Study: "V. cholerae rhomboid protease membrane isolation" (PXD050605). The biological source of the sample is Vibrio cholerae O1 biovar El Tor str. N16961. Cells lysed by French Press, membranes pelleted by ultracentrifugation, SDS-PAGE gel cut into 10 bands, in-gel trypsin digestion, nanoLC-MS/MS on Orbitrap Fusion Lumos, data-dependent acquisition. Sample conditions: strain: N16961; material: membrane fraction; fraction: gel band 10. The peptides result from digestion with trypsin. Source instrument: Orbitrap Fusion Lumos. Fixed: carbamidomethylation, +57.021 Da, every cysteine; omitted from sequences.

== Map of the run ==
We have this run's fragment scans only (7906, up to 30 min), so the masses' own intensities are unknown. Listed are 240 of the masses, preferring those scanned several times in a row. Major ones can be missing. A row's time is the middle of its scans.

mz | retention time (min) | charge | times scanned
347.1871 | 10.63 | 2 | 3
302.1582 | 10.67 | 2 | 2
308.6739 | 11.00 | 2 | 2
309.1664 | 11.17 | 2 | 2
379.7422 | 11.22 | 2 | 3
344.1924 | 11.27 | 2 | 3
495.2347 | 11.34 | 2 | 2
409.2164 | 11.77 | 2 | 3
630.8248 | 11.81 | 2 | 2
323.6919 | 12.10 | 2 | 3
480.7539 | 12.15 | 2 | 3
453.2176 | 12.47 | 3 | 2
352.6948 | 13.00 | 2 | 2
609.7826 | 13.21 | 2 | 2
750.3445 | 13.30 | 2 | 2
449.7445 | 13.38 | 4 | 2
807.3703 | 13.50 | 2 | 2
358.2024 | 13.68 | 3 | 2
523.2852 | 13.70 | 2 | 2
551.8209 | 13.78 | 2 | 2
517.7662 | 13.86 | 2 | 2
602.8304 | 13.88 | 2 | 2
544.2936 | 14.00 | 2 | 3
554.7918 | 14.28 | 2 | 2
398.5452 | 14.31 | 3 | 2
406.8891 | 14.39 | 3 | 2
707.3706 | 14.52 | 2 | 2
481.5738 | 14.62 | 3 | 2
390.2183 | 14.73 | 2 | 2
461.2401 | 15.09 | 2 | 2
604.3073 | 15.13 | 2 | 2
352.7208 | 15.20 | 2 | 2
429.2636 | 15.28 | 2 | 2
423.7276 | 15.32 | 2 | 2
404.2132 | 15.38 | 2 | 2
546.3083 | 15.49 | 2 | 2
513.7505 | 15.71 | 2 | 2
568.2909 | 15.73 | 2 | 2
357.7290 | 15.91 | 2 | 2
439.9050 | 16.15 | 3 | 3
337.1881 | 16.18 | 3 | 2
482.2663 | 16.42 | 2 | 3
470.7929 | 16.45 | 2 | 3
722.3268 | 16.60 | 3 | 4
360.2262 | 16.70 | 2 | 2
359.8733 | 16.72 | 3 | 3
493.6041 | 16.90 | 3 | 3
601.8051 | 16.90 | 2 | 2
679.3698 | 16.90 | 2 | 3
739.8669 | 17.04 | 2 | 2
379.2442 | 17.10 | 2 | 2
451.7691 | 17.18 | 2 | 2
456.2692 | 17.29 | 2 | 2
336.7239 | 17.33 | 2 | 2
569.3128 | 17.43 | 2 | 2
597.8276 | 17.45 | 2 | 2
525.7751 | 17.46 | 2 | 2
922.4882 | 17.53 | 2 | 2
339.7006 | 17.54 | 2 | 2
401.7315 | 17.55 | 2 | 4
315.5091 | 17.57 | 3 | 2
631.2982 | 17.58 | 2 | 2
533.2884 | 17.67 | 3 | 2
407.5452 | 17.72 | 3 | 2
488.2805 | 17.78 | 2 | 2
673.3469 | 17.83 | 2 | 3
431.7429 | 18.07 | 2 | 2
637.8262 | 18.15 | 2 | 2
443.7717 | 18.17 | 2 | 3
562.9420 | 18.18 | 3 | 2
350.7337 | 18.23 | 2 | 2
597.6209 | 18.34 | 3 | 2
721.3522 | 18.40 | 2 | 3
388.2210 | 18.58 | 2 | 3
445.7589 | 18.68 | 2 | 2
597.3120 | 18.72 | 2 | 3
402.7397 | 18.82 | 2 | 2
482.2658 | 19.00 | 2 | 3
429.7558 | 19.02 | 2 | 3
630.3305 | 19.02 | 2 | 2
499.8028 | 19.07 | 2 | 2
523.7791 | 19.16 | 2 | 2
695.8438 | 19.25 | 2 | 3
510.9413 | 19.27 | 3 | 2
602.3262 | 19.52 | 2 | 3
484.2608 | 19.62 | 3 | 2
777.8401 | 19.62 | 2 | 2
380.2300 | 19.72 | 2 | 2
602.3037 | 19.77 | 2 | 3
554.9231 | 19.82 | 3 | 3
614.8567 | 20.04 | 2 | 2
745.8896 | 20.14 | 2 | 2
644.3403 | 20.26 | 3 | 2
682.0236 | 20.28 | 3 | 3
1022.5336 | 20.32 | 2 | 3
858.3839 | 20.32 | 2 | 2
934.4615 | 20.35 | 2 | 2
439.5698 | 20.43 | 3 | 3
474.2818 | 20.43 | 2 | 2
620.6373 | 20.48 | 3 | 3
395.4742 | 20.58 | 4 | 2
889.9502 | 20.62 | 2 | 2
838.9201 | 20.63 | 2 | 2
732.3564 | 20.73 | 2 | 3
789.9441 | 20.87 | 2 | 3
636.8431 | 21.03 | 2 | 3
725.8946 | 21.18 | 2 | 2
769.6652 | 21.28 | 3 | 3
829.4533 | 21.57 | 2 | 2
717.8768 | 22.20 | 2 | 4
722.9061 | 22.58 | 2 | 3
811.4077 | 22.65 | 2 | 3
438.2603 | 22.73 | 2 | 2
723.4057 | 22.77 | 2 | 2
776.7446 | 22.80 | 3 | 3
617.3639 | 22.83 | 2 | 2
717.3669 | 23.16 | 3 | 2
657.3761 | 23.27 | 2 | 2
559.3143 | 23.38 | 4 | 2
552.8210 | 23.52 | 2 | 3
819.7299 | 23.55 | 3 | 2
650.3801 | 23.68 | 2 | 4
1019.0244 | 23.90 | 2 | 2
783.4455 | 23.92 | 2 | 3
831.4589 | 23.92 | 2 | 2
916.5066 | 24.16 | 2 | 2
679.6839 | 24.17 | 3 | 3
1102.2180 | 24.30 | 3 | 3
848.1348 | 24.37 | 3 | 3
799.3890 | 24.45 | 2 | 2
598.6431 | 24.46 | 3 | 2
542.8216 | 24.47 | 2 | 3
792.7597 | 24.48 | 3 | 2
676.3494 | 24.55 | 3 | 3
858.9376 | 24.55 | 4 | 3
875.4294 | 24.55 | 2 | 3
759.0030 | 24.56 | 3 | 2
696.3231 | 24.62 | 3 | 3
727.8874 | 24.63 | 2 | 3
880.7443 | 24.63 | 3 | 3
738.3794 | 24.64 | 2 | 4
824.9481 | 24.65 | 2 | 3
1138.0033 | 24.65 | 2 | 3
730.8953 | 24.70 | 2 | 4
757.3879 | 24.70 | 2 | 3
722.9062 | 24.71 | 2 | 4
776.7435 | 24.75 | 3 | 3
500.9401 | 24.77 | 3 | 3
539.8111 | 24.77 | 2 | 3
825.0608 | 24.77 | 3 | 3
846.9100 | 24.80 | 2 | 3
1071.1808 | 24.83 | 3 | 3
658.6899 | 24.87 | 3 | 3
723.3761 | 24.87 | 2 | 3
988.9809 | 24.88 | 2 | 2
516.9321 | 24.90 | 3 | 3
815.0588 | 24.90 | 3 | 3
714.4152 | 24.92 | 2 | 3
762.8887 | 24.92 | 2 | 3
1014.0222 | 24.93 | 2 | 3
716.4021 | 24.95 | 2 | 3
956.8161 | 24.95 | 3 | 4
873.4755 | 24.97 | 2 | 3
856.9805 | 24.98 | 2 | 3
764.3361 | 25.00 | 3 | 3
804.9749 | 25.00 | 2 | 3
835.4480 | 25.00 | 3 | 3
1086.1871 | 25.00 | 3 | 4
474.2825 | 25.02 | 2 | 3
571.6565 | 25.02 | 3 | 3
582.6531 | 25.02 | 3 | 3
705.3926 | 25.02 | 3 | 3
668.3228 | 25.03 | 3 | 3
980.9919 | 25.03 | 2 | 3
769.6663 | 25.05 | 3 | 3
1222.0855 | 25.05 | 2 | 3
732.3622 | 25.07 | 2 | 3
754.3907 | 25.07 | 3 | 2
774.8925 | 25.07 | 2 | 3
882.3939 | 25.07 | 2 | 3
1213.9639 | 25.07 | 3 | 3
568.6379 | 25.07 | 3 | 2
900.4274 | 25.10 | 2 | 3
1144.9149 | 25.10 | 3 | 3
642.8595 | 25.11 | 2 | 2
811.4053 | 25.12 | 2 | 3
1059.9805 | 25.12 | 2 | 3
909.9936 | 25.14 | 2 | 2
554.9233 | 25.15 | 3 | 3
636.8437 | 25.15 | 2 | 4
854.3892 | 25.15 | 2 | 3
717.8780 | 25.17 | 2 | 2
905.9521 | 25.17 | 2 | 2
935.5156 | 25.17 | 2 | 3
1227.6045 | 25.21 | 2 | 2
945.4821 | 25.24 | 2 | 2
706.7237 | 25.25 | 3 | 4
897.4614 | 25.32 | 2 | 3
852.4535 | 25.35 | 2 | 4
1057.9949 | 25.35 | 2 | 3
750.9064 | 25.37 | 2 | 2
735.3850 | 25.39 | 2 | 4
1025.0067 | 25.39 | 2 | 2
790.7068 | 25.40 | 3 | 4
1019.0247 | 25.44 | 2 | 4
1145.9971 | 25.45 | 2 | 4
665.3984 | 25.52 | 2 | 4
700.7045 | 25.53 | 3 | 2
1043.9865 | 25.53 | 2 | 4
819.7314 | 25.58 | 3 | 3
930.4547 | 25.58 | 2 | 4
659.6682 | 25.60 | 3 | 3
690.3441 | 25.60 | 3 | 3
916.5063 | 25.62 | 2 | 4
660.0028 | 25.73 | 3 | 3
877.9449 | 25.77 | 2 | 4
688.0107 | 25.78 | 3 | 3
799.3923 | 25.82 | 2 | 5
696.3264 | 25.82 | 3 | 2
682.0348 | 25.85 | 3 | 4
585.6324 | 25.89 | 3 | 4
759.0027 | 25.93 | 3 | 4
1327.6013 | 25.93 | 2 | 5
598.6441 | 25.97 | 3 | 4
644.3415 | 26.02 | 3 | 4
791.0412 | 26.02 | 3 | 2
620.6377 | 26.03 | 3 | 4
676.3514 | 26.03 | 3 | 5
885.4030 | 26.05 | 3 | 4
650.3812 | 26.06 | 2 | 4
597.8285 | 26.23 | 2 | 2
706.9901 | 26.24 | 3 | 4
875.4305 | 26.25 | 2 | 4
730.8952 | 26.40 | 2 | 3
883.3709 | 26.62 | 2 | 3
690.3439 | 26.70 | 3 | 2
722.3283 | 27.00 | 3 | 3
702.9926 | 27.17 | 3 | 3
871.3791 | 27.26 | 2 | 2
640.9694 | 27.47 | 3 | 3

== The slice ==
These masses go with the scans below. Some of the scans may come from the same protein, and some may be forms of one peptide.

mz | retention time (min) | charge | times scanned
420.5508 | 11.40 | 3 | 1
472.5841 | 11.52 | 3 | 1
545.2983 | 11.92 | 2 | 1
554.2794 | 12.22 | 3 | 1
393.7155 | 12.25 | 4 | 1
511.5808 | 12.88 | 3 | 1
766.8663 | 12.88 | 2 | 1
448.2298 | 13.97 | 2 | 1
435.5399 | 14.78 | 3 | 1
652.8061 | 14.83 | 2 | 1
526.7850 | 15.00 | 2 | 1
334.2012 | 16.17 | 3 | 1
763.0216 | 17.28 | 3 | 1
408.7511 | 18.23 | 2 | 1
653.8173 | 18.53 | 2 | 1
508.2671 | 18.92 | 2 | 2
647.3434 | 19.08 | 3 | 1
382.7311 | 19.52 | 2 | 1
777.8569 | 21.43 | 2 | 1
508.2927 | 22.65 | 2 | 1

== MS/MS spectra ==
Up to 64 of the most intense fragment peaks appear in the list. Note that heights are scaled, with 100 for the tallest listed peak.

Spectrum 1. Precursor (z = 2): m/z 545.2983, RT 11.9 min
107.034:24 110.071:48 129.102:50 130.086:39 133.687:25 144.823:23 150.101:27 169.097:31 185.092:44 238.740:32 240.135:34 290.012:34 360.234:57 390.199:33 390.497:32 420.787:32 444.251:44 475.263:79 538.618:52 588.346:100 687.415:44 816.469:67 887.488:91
Marked peaks: 390.199 y3 | 129.102 y1-H2O | 130.086 y1-NH3
Peptide: KNKSIEENK (weak)
Source protein: CRISPR type III-B/RAMP module-associated protein Cmr5 (cmr5, A0A7Z7VM71), if the peptide is right

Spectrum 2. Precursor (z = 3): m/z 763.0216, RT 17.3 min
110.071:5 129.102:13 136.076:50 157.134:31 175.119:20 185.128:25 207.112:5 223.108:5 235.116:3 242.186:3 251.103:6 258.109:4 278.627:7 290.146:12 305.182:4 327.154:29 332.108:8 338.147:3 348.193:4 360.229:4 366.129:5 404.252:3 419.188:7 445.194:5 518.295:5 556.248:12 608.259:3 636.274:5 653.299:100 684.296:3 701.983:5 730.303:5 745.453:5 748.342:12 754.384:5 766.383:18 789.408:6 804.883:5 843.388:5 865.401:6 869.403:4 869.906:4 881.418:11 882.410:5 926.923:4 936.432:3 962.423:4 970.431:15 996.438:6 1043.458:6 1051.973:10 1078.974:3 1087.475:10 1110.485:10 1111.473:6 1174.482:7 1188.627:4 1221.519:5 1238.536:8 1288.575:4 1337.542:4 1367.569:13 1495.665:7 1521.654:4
Marked peaks: 175.119 y1 | 290.146 y2 | 419.188 y3 | 556.248 y4 | 278.627 y4^2 | 653.299 y5 | 327.154 y5^2 | 766.383 y6 | 881.418 y7 | 996.438 y8 | 1110.485 y9 | 1238.536 y10 | 1367.569 y11 | 684.296 y11^2 | 1495.665 y12 | 748.342 y12^2 | 804.883 y13^2 | 869.403 y14^2 | 926.923 y15^2 | 970.431 y16^2 | 1051.973 y17^2 | 1087.475 y18^2 | 185.128 b2 | 348.193 b3 | 1521.654 b13 | 636.274 y5-NH3 | 1221.519 y10-NH3 | 1043.458 y17-NH3^2 | 1078.974 y18-NH3^2 | 157.134 a2 | 223.108 internal YS-CO | 242.186 internal LK | 251.103 internal YS | 258.109 internal EQ | 332.108 internal SDE | 366.129 internal YSD | 445.194 internal SDEL | 110.071 imm(H) | 136.076 imm(Y) | 869.906 y14^2 iso1
Peptide: LAYSDELKEQNDDIPHEDR (very strong)
Source protein: Recombination-associated protein RdgC (rdgC, Q9KU12)

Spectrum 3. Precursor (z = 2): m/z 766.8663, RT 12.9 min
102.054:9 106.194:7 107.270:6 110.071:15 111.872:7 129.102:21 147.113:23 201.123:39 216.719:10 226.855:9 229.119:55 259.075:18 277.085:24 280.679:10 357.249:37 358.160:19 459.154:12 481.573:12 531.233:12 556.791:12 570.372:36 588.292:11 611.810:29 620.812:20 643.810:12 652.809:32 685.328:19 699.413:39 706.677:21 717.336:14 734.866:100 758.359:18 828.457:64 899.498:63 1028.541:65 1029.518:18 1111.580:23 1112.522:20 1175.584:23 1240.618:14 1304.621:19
Marked peaks: 147.113 y1 | 357.249 y3 | 570.372 y5 | 699.413 y6 | 828.457 y7 | 899.498 y8 | 1028.541 y9 | 1175.584 y10 | 588.292 y10^2 | 1304.621 y11 | 652.809 y11^2 | 717.336 y12^2 | 229.119 b2 | 358.160 b3 | 129.102 y1-H2O | 1111.580 y10-CH4SO | 1240.618 y11-CH4SO | 620.812 y11-CH4SO^2 | 643.810 y11-H2O^2 | 201.123 a2 | 734.866 precursor-CH4SO^2 | 758.359 precursor-NH3^2 | 259.075 internal EM(+15.99)-H2O | 277.085 internal EM(+15.99) | 102.054 imm(E)
Peptide: VEEM(+15.99)EAEEGRPLK (very strong)
Source protein: Recombination-associated protein RdgC (rdgC, Q9KU12)

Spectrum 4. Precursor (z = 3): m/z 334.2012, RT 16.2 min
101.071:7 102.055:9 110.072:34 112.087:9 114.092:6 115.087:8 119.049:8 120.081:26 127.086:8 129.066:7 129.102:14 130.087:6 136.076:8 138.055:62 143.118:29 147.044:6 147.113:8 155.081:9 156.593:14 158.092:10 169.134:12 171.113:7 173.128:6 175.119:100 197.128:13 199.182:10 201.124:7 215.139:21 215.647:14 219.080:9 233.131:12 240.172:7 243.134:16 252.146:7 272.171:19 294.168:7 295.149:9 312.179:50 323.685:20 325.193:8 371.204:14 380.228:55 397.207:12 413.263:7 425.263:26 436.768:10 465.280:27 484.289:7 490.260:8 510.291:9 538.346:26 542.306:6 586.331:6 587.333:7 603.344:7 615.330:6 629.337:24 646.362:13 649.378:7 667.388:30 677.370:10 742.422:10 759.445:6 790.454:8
Marked peaks: 175.119 y1 | 215.647 y3^2 | 646.362 y5 | 323.685 y5^2 | 759.445 y6 | 380.228 y6^2 | 436.768 y7^2 | 465.280 y8^2 | 129.066 b2 | 158.092 y1-NH3 | 413.263 y3-NH3 | 542.306 y4-NH3 | 629.337 y5-NH3 | 742.422 y6-NH3 | 101.071 a2 | 102.055 imm(E) | 112.087 imm(R-NH3)
Peptide: AGILSEVRR (very strong)
Source protein: Small ribosomal subunit protein bS21 (rpsU, P66532)

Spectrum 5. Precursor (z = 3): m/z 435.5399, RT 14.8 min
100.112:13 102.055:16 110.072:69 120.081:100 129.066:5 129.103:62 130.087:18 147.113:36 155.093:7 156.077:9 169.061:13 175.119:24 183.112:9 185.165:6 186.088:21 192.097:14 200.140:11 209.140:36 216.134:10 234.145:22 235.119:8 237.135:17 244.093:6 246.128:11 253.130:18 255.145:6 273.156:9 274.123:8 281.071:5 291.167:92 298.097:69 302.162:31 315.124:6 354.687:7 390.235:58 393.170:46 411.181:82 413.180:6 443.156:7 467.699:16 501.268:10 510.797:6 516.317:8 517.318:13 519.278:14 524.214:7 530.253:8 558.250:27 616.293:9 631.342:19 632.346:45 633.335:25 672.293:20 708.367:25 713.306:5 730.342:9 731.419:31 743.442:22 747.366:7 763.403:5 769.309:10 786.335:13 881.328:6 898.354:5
Marked peaks: 147.113 y1 | 234.145 y2 | 291.167 y3 | 390.235 y4 | 519.278 y5 | 747.366 y7 | 298.097 b2 | 411.181 b3 | 558.250 b4 | 672.293 b5 | 786.335 b6 | 129.103 y1-H2O | 130.087 y1-NH3 | 216.134 y2-H2O | 273.156 y3-H2O | 501.268 y5-H2O | 616.293 y6-NH3 | 730.342 y7-NH3 | 393.170 b3-H2O | 769.309 b6-NH3 | 898.354 b7-NH3 | 530.253 a4 | 244.093 internal NE | 246.128 internal CI-CO | 274.123 internal CI | 102.055 imm(E) | 110.072 imm(H) | 120.081 imm(F)
Peptide: HCIFNNEVGSK (very strong)
Source protein: Lipoprotein (VC_A0125, Q9KN40)

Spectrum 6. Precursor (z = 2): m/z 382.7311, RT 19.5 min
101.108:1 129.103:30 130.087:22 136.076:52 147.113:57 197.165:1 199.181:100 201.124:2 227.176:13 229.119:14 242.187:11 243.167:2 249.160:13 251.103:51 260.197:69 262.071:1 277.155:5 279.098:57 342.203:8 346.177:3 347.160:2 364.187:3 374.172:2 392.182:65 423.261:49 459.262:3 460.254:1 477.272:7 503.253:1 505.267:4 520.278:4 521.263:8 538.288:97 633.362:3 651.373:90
Marked peaks: none made
Peptide: unidentified

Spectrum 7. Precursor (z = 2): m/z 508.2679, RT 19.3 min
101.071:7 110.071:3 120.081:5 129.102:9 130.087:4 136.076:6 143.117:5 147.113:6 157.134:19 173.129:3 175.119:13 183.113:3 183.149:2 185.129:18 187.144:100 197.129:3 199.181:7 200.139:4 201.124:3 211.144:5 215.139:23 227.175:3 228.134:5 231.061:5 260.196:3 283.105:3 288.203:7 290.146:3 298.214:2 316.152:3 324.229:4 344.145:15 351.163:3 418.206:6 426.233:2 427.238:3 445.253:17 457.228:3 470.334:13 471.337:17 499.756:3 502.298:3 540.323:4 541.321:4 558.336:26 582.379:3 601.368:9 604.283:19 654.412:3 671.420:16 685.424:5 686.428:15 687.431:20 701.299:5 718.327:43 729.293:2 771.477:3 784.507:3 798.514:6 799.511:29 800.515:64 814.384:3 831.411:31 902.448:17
Marked peaks: 175.119 y1 | 290.146 y2 | 418.206 y3 | 604.283 y4 | 718.327 y5 | 831.411 y6 | 902.448 y7 | 185.129 b2 | 298.214 b3 | 701.299 y5-NH3 | 814.384 y6-NH3 | 157.134 a2 | 499.756 precursor-NH3^2 | 101.071 imm(Q)
Peptide: LAINWQDR (very strong)
Source protein: Recombination-associated protein RdgC (rdgC, Q9KU12)
Probably co-isolated: DDIIIGVNR, 2+, precursor 507.78. Ions: 231.061 b2 | 344.145 b3 | 445.253 y4 | 457.228 b4 | 558.336 y5 | 671.420 y6 | 784.507 y7

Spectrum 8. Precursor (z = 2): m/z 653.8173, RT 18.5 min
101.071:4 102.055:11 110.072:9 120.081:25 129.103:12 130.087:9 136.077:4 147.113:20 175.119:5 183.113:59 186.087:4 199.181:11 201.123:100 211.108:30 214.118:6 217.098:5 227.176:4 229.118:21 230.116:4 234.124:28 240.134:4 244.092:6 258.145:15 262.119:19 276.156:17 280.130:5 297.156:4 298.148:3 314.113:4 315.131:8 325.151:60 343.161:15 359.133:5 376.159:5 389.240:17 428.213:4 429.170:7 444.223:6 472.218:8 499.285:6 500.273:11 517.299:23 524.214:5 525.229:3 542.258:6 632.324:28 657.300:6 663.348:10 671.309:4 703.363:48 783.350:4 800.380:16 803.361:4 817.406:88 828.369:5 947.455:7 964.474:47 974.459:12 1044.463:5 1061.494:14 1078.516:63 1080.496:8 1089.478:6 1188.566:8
Marked peaks: 147.113 y1 | 276.156 y2 | 389.240 y3 | 517.299 y4 | 632.324 y5 | 703.363 y6 | 817.406 y7 | 964.474 y8 | 1078.516 y9 | 229.118 b2 | 343.161 b3 | 129.103 y1-H2O | 130.087 y1-NH3 | 258.145 y2-H2O | 499.285 y4-H2O | 500.273 y4-NH3 | 800.380 y7-NH3 | 947.455 y8-NH3 | 1061.494 y9-NH3 | 211.108 b2-H2O | 325.151 b3-H2O | 472.218 b4-H2O | 657.300 b6-H2O | 102.055 a1 | 201.123 a2 | 186.087 internal NA | 214.118 internal VN | 234.124 internal NF-CO | 244.092 internal DQ | 262.119 internal NF | 315.131 internal ADQ | 376.159 internal NFN | 428.213 internal ADQL | 429.170 internal NADQ | 101.071 imm(Q) | 120.081 imm(F)
Peptide: EVNFNADQLEK (very strong)
Source protein: Recombination-associated protein RdgC (rdgC, Q9KU12)

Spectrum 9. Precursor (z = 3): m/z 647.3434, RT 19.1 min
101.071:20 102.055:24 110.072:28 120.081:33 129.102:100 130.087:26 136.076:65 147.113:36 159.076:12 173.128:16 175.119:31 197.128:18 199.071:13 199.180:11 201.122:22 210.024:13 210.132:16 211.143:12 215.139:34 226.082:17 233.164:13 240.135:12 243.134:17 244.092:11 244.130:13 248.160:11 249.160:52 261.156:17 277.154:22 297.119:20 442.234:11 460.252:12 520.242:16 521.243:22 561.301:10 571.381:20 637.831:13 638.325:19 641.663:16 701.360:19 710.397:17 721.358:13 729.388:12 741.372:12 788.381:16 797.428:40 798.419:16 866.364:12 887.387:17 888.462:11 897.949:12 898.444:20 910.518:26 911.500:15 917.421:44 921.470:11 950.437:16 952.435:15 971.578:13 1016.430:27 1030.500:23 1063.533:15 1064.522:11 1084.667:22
Marked peaks: 147.113 y1 | 261.156 y2 | 460.252 y4 | 710.397 y6 | 797.428 y7 | 910.518 y8 | 788.381 b7 | 917.421 b8 | 1030.500 b9 | 129.102 y1-H2O | 130.087 y1-NH3 | 244.130 y2-NH3 | 897.949 y16-NH3^2 | 240.135 b2-NH3 | 641.663 precursor-NH3^3 | 101.071 imm(Q) | 102.055 imm(E) | 110.072 imm(H) | 898.444 y16-NH3^2 iso1
Peptide: KQELSSDEILSHIQANK (very strong)
Source protein: Recombination-associated protein RdgC (rdgC, Q9KU12)

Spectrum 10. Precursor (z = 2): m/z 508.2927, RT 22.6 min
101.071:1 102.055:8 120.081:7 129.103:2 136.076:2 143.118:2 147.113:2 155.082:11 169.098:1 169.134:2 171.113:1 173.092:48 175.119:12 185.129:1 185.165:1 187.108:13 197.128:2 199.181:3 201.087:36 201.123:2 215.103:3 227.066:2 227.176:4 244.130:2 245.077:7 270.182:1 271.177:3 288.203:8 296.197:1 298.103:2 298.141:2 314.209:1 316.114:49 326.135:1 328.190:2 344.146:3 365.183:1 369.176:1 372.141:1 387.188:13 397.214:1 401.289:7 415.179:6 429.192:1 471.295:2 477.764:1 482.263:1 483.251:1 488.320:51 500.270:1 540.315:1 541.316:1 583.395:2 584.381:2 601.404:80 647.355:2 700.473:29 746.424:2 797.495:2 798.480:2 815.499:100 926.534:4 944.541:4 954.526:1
Marked peaks: 175.119 y1 | 288.203 y2 | 401.289 y3 | 488.320 y4 | 601.404 y5 | 700.473 y6 | 815.499 y7 | 944.541 y8 | 201.087 b2 | 316.114 b3 | 415.179 b4 | 271.177 y2-NH3 | 471.295 y4-NH3 | 583.395 y5-H2O | 584.381 y5-NH3 | 797.495 y7-H2O | 798.480 y7-NH3 | 926.534 y8-H2O | 298.103 b3-H2O | 173.092 a2 | 387.188 a4 | 187.108 internal DV-CO | 199.181 internal LL-CO | 201.123 internal LS | 215.103 internal DV | 227.066 internal ED-H2O | 227.176 internal LL | 245.077 internal ED | 296.197 internal LSL-H2O | 314.209 internal LSL | 326.135 internal EDV-H2O | 328.190 internal DVL | 344.146 internal EDV | 102.055 imm(E)
Peptide: AEDVLSLLR (very strong)
Source protein: Recombination-associated protein RdgC (rdgC, Q9KU12)

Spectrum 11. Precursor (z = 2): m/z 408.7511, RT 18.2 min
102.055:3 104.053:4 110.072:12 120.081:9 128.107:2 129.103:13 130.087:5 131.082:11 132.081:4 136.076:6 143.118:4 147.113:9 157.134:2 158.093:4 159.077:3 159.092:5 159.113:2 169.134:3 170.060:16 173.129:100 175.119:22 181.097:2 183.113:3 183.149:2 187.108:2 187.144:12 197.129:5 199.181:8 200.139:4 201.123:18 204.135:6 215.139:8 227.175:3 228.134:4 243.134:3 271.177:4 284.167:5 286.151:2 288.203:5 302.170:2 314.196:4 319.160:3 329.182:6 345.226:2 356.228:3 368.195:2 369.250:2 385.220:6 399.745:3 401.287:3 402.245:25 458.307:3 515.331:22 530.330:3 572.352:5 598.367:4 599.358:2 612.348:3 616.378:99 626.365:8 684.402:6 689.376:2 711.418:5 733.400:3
Marked peaks: 175.119 y1 | 288.203 y2 | 402.245 y3 | 515.331 y4 | 616.378 y5 | 201.123 b2 | 302.170 b3 | 158.093 y1-NH3 | 271.177 y2-NH3 | 385.220 y3-NH3 | 598.367 y5-H2O | 356.228 y6-H2O^2 | 183.113 b2-H2O | 173.129 a2 | 399.745 precursor-H2O^2 | 187.144 internal LT-CO | 197.129 internal LT-H2O | 200.139 internal IN-CO | 215.139 internal LT | 228.134 internal IN | 329.182 internal TIN
Peptide: SLTINIR (strong)
Source protein: 5-carboxymethyl-2-hydroxymuconate delta isomerase, putative (VC_2669, Q9KNR2)

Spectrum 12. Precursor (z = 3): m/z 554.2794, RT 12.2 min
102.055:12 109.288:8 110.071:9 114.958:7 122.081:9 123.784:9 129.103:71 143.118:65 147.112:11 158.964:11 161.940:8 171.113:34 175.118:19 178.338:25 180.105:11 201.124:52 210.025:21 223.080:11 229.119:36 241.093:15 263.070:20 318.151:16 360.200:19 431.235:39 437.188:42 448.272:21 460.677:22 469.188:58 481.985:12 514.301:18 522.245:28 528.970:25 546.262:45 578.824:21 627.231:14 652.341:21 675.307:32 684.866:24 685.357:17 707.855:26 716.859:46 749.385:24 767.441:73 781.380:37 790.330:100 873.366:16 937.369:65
Relative to scan 3, this peptide measures about 128.10 Da heavier. The peaks in common include scan 3's b2 and y1. Shifted by that mass, divided by the ion's charge: scan 3's y10^2 to 652.341 (y11^2 here), y11^2 to 716.859 (y12^2 here), y12^2 to 781.380 (y13^2 here).
Marked peaks: 147.112 y1 | 514.301 y9^2 | 578.824 y10^2 | 652.341 y11^2 | 716.859 y12^2 | 781.380 y13^2 | 229.119 b2 | 129.103 y1-H2O | 707.855 y12-H2O^2 | 749.385 y13-CH4SO^2 | 201.124 a2 | 102.055 imm(E)
Peptide: VEEM(+15.99)EAEEGRPLKK (strong)
Source protein: Recombination-associated protein RdgC (rdgC, Q9KU12)

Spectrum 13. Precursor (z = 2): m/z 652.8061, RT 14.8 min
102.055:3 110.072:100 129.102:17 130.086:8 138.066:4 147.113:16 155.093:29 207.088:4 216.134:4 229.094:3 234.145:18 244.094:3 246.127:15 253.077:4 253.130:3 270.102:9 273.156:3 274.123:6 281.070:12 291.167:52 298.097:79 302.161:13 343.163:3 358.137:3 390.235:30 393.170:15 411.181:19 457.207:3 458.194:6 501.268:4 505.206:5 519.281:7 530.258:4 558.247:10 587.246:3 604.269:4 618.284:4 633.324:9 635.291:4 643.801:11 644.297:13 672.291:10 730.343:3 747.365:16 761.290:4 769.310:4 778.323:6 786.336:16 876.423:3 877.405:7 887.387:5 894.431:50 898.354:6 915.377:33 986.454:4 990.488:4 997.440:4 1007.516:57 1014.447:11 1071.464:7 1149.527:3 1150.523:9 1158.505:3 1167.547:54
Same neutral mass as scan 5, in a different charge state and at about the same time. Recurring here: that scan's b5, b6, y1, y2, y3, y4, y5 and y7.
Marked peaks: 147.113 y1 | 234.145 y2 | 291.167 y3 | 390.235 y4 | 519.281 y5 | 633.324 y6 | 747.365 y7 | 894.431 y8 | 1007.516 y9 | 1167.547 y10 | 298.097 b2 | 411.181 b3 | 558.247 b4 | 672.291 b5 | 786.336 b6 | 915.377 b7 | 458.194 b7^2 | 1014.447 b8 | 1071.464 b9 | 1158.505 b10 | 129.102 y1-H2O | 130.086 y1-NH3 | 216.134 y2-H2O | 273.156 y3-H2O | 501.268 y5-H2O | 730.343 y7-NH3 | 876.423 y8-H2O | 877.405 y8-NH3 | 990.488 y9-NH3 | 1149.527 y10-H2O | 1150.523 y10-NH3 | 393.170 b3-H2O | 769.310 b6-NH3 | 898.354 b7-NH3 | 270.102 a2 | 530.258 a4 | 887.387 a7 | 986.454 a8 | 643.801 precursor-H2O^2 | 644.297 precursor-NH3^2 | 229.094 internal NN | 244.094 internal NE | 246.127 internal CI-CO | 274.123 internal CI | 343.163 internal NEV | 358.137 internal NNE | 457.207 internal NNEV | 505.206 internal FNNE | 102.055 imm(E) | 110.072 imm(H)
Peptide: HCIFNNEVGSK (very strong)
Source protein: Lipoprotein (VC_A0125, Q9KN40)

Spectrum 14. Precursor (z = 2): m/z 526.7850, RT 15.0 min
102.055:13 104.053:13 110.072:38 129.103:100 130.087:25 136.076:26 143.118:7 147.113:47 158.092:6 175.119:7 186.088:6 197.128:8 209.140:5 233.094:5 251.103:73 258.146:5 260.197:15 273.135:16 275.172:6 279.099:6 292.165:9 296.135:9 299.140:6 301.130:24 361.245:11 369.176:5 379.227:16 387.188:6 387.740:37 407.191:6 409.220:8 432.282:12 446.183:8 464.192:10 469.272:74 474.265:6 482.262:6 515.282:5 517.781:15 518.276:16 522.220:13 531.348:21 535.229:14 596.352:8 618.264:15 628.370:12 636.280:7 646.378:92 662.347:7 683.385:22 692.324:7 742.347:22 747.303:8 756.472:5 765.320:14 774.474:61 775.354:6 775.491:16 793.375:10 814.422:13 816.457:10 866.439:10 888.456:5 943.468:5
Marked peaks: 147.113 y1 | 260.197 y2 | 361.245 y3 | 432.282 y4 | 531.348 y5 | 646.378 y6 | 774.474 y7 | 387.740 y7^2 | 469.272 y8^2 | 279.099 b2 | 407.191 b3 | 522.220 b4 | 692.324 b6 | 793.375 b7 | 129.103 y1-H2O | 130.087 y1-NH3 | 628.370 y6-H2O | 379.227 y7-NH3^2 | 251.103 a2 | 517.781 precursor-H2O^2 | 518.276 precursor-NH3^2 | 292.165 internal YK | 387.188 internal DVAT | 136.076 imm(Y)
Peptide: DYKDVATLK (very strong)
Source protein: Small ribosomal subunit protein bS18 (rpsR, Q9KUZ0)

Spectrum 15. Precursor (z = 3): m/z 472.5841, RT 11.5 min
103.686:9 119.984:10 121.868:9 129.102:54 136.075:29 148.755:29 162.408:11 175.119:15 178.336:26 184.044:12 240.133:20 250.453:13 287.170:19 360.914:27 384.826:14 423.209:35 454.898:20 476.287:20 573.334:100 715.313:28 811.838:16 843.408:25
Marked peaks: 175.119 y1 | 573.334 y5 | 287.170 y5^2 | 423.209 b3 | 715.313 b5 | 843.408 b6 | 136.075 imm(Y)
Peptide: REHYEKPTTVR (very strong)
Source protein: Small ribosomal subunit protein bS21 (rpsU, P66532)

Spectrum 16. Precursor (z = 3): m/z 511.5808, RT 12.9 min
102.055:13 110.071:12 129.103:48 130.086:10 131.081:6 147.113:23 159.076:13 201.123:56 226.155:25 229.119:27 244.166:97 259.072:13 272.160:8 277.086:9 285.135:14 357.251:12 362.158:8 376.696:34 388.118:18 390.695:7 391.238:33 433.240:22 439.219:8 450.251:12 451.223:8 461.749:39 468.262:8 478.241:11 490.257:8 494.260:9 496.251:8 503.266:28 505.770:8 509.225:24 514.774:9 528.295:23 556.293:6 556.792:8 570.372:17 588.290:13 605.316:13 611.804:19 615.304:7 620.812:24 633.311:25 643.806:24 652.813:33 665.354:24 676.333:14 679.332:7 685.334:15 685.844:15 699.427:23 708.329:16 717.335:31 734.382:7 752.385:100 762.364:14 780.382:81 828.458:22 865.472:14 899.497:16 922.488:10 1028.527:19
Same neutral mass as scan 3, in a different charge state and at about the same time. Shared peaks include that scan's y1, y3, y5, y7, y8, y10^2, y11^2 and y12^2.
Marked peaks: 147.113 y1 | 357.251 y3 | 570.372 y5 | 828.458 y7 | 899.497 y8 | 450.251 y8^2 | 514.774 y9^2 | 588.290 y10^2 | 652.813 y11^2 | 717.335 y12^2 | 229.119 b2 | 129.103 y1-H2O | 130.086 y1-NH3 | 505.770 y9-H2O^2 | 556.293 y10-CH4SO^2 | 620.812 y11-CH4SO^2 | 643.806 y11-H2O^2 | 685.334 y12-CH4SO^2 | 708.329 y12-H2O^2 | 201.123 a2 | 102.055 imm(E) | 556.792 y10-CH4SO^2 iso1
Peptide: VEEM(+15.99)EAEEGRPLK (very strong)
Source protein: Recombination-associated protein RdgC (rdgC, Q9KU12)
Probably co-isolated: TGISHHFPK, 2+, precursor 512.27. Ions: 159.076 b2 | 244.166 y2 | 272.160 b3 | 391.238 y3 | 496.251 b5 | 528.295 y4 | 633.311 b6 | 665.354 y5 | 752.385 y6 | 780.382 b7 | 865.472 y7 | 922.488 y8

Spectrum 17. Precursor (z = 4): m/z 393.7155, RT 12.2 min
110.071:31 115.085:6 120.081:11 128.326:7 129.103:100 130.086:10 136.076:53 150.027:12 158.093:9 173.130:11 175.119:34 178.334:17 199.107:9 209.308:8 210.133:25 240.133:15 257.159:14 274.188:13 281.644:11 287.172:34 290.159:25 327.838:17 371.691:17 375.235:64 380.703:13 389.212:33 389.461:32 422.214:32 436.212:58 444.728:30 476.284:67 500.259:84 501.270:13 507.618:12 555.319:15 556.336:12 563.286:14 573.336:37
Compared with scan 15, this peptide measures about 156.10 Da heavier. Shared peaks include that scan's y1, y5 and y5^2.
Marked peaks: 175.119 y1 | 274.188 y2 | 375.235 y3 | 476.284 y4 | 573.336 y5 | 287.172 y5^2 | 290.159 b4^2 | 371.691 b5^2 | 436.212 b6^2 | 500.259 b7^2 | 158.093 y1-NH3 | 257.159 y2-NH3 | 555.319 y5-H2O | 281.644 b4-NH3^2 | 389.212 precursor-H2O^4 | 389.461 precursor-NH3^4 | 199.107 internal PT | 110.071 imm(H) | 136.076 imm(Y)
Peptide: RREHYEKPTTVR (very strong)
Source protein: Small ribosomal subunit protein bS21 (rpsU, P66532)

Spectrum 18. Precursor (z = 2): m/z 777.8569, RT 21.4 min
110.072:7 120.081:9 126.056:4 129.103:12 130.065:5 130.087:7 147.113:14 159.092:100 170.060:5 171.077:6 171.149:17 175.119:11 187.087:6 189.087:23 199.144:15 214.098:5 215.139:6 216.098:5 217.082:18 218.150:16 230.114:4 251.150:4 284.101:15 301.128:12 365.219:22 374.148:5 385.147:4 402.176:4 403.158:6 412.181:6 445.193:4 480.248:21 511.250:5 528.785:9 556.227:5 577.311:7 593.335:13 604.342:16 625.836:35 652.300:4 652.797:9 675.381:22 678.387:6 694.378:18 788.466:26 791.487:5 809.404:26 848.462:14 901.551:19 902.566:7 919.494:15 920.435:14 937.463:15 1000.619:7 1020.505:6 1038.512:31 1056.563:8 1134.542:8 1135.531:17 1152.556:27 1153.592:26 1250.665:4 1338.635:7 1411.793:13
Marked peaks: 147.113 y1 | 218.150 y2 | 365.219 y3 | 480.248 y4 | 593.335 y5 | 694.378 y6 | 809.404 y7 | 937.463 y8 | 1038.512 y9 | 1152.556 y10 | 1338.635 y11 | 217.082 b2 | 403.158 b3 | 129.103 y1-H2O | 130.087 y1-NH3 | 920.435 y8-NH3 | 1020.505 y9-H2O | 511.250 y9-NH3^2 | 1134.542 y10-H2O | 1135.531 y10-NH3 | 385.147 b3-H2O | 189.087 a2 | 215.139 internal TL | 216.098 internal NT | 230.114 internal TQ | 301.128 internal WN | 402.176 internal WNT | 445.193 internal DTLD | 120.081 imm(F) | 159.092 imm(W)
Peptide: SEWNTQDTLDFAK (very strong)
Source protein: Lipoprotein (VC_A0125, Q9KN40)

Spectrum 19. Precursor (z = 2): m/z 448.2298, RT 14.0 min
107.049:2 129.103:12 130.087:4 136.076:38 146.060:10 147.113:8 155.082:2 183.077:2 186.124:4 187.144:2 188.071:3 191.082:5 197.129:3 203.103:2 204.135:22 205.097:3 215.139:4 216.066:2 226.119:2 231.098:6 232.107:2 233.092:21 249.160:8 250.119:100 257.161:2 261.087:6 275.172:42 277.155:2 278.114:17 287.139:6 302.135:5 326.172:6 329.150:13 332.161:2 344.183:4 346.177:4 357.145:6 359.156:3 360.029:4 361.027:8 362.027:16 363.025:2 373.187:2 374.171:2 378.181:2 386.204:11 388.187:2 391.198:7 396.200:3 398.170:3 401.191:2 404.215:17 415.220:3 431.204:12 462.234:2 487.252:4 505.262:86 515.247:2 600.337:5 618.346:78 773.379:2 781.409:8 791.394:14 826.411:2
Marked peaks: 147.113 y1 | 204.135 y2 | 275.172 y3 | 404.215 y4 | 505.262 y5 | 618.346 y6 | 781.409 y7 | 278.114 b2 | 391.198 b3 | 129.103 y1-H2O | 130.087 y1-NH3 | 186.124 y2-H2O | 257.161 y3-H2O | 386.204 y4-H2O | 487.252 y5-H2O | 600.337 y6-H2O | 261.087 b2-NH3 | 373.187 b3-H2O | 374.171 b3-NH3 | 250.119 a2 | 187.144 internal IT-CO | 197.129 internal IT-H2O | 203.103 internal TE-CO | 215.139 internal IT | 231.098 internal TE | 249.160 internal YI-CO | 277.155 internal YI | 302.135 internal TEA | 326.172 internal ITE-H2O | 344.183 internal ITE | 359.156 internal TEAG | 415.220 internal ITEA | 136.076 imm(Y)
Peptide: NYITEAGK (very strong)
Source protein: Small ribosomal subunit protein bS18 (rpsR, Q9KUZ0)

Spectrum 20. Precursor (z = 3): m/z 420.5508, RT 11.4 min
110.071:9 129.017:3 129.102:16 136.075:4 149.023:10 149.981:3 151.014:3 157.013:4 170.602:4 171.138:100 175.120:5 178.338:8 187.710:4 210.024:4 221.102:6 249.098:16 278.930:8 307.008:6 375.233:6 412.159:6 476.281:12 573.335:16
Relative to scan 17, the neutral mass is about 312.20 Da lighter. The peaks in common include that scan's y1, y3, y4 and y5.
Marked peaks: 175.120 y1 | 375.233 y3 | 476.281 y4 | 573.335 y5 | 249.098 b2-H2O | 412.159 b3-H2O | 110.071 imm(H) | 136.075 imm(Y)
Peptide: EHYEKPTTVR (strong)
Source protein: Small ribosomal subunit protein bS21 (rpsU, P66532)

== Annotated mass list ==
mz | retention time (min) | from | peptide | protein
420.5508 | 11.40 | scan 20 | EHYEKPTTVR | rpsU
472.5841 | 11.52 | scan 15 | REHYEKPTTVR | rpsU
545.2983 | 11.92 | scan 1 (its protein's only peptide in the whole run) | KNKSIEENK (uncertain) | cmr5, if the peptide is right (rests on one peptide)
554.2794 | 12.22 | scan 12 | VEEM(+15.99)EAEEGRPLKK | rdgC
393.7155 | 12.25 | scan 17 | RREHYEKPTTVR | rpsU
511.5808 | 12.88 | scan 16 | VEEM(+15.99)EAEEGRPLK | rdgC
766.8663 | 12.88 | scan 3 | VEEM(+15.99)EAEEGRPLK | rdgC
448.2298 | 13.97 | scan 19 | NYITEAGK | rpsR
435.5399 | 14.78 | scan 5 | HCIFNNEVGSK | Lipoprotein (Q9KN40)
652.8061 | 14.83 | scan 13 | HCIFNNEVGSK | Lipoprotein (Q9KN40)
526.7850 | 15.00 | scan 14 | DYKDVATLK | rpsR
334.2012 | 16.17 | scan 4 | AGILSEVRR | rpsU
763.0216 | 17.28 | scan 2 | LAYSDELKEQNDDIPHEDR | rdgC
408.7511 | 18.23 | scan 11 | SLTINIR | 5-carboxymethyl-2-hydroxymuconate delta isomerase, putative (Q9KNR2)
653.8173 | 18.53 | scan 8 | EVNFNADQLEK | rdgC
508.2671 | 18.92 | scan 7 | LAINWQDR | rdgC
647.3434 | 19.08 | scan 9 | KQELSSDEILSHIQANK | rdgC
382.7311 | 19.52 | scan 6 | unlabelled | -
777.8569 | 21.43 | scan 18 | SEWNTQDTLDFAK | Lipoprotein (Q9KN40)
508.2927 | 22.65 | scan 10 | AEDVLSLLR | rdgC

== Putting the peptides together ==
- Scans 2, 3, 7, 8, 9, 10, 12 and 16: 7 peptides of Recombination-associated protein RdgC (rdgC, Q9KU12). These scans cover residues 14-24, 87-100, 146-154, 210-226, 231-238 and 252-270 of its 304 residues.
- Scans 4, 15, 17 and 20: 4 peptides of Small ribosomal subunit protein bS21 (rpsU, P66532). These scans cover residues 26-45 of its 71 residues.
- Scans 5, 13 and 18: 2 peptides of Lipoprotein (VC_A0125, Q9KN40). These scans cover residues 35-58 of its 86 residues.
- Scans 14 and 19: 2 peptides of Small ribosomal subunit protein bS18 (rpsR, Q9KUZ0). These scans cover residues 22-38 of its 75 residues.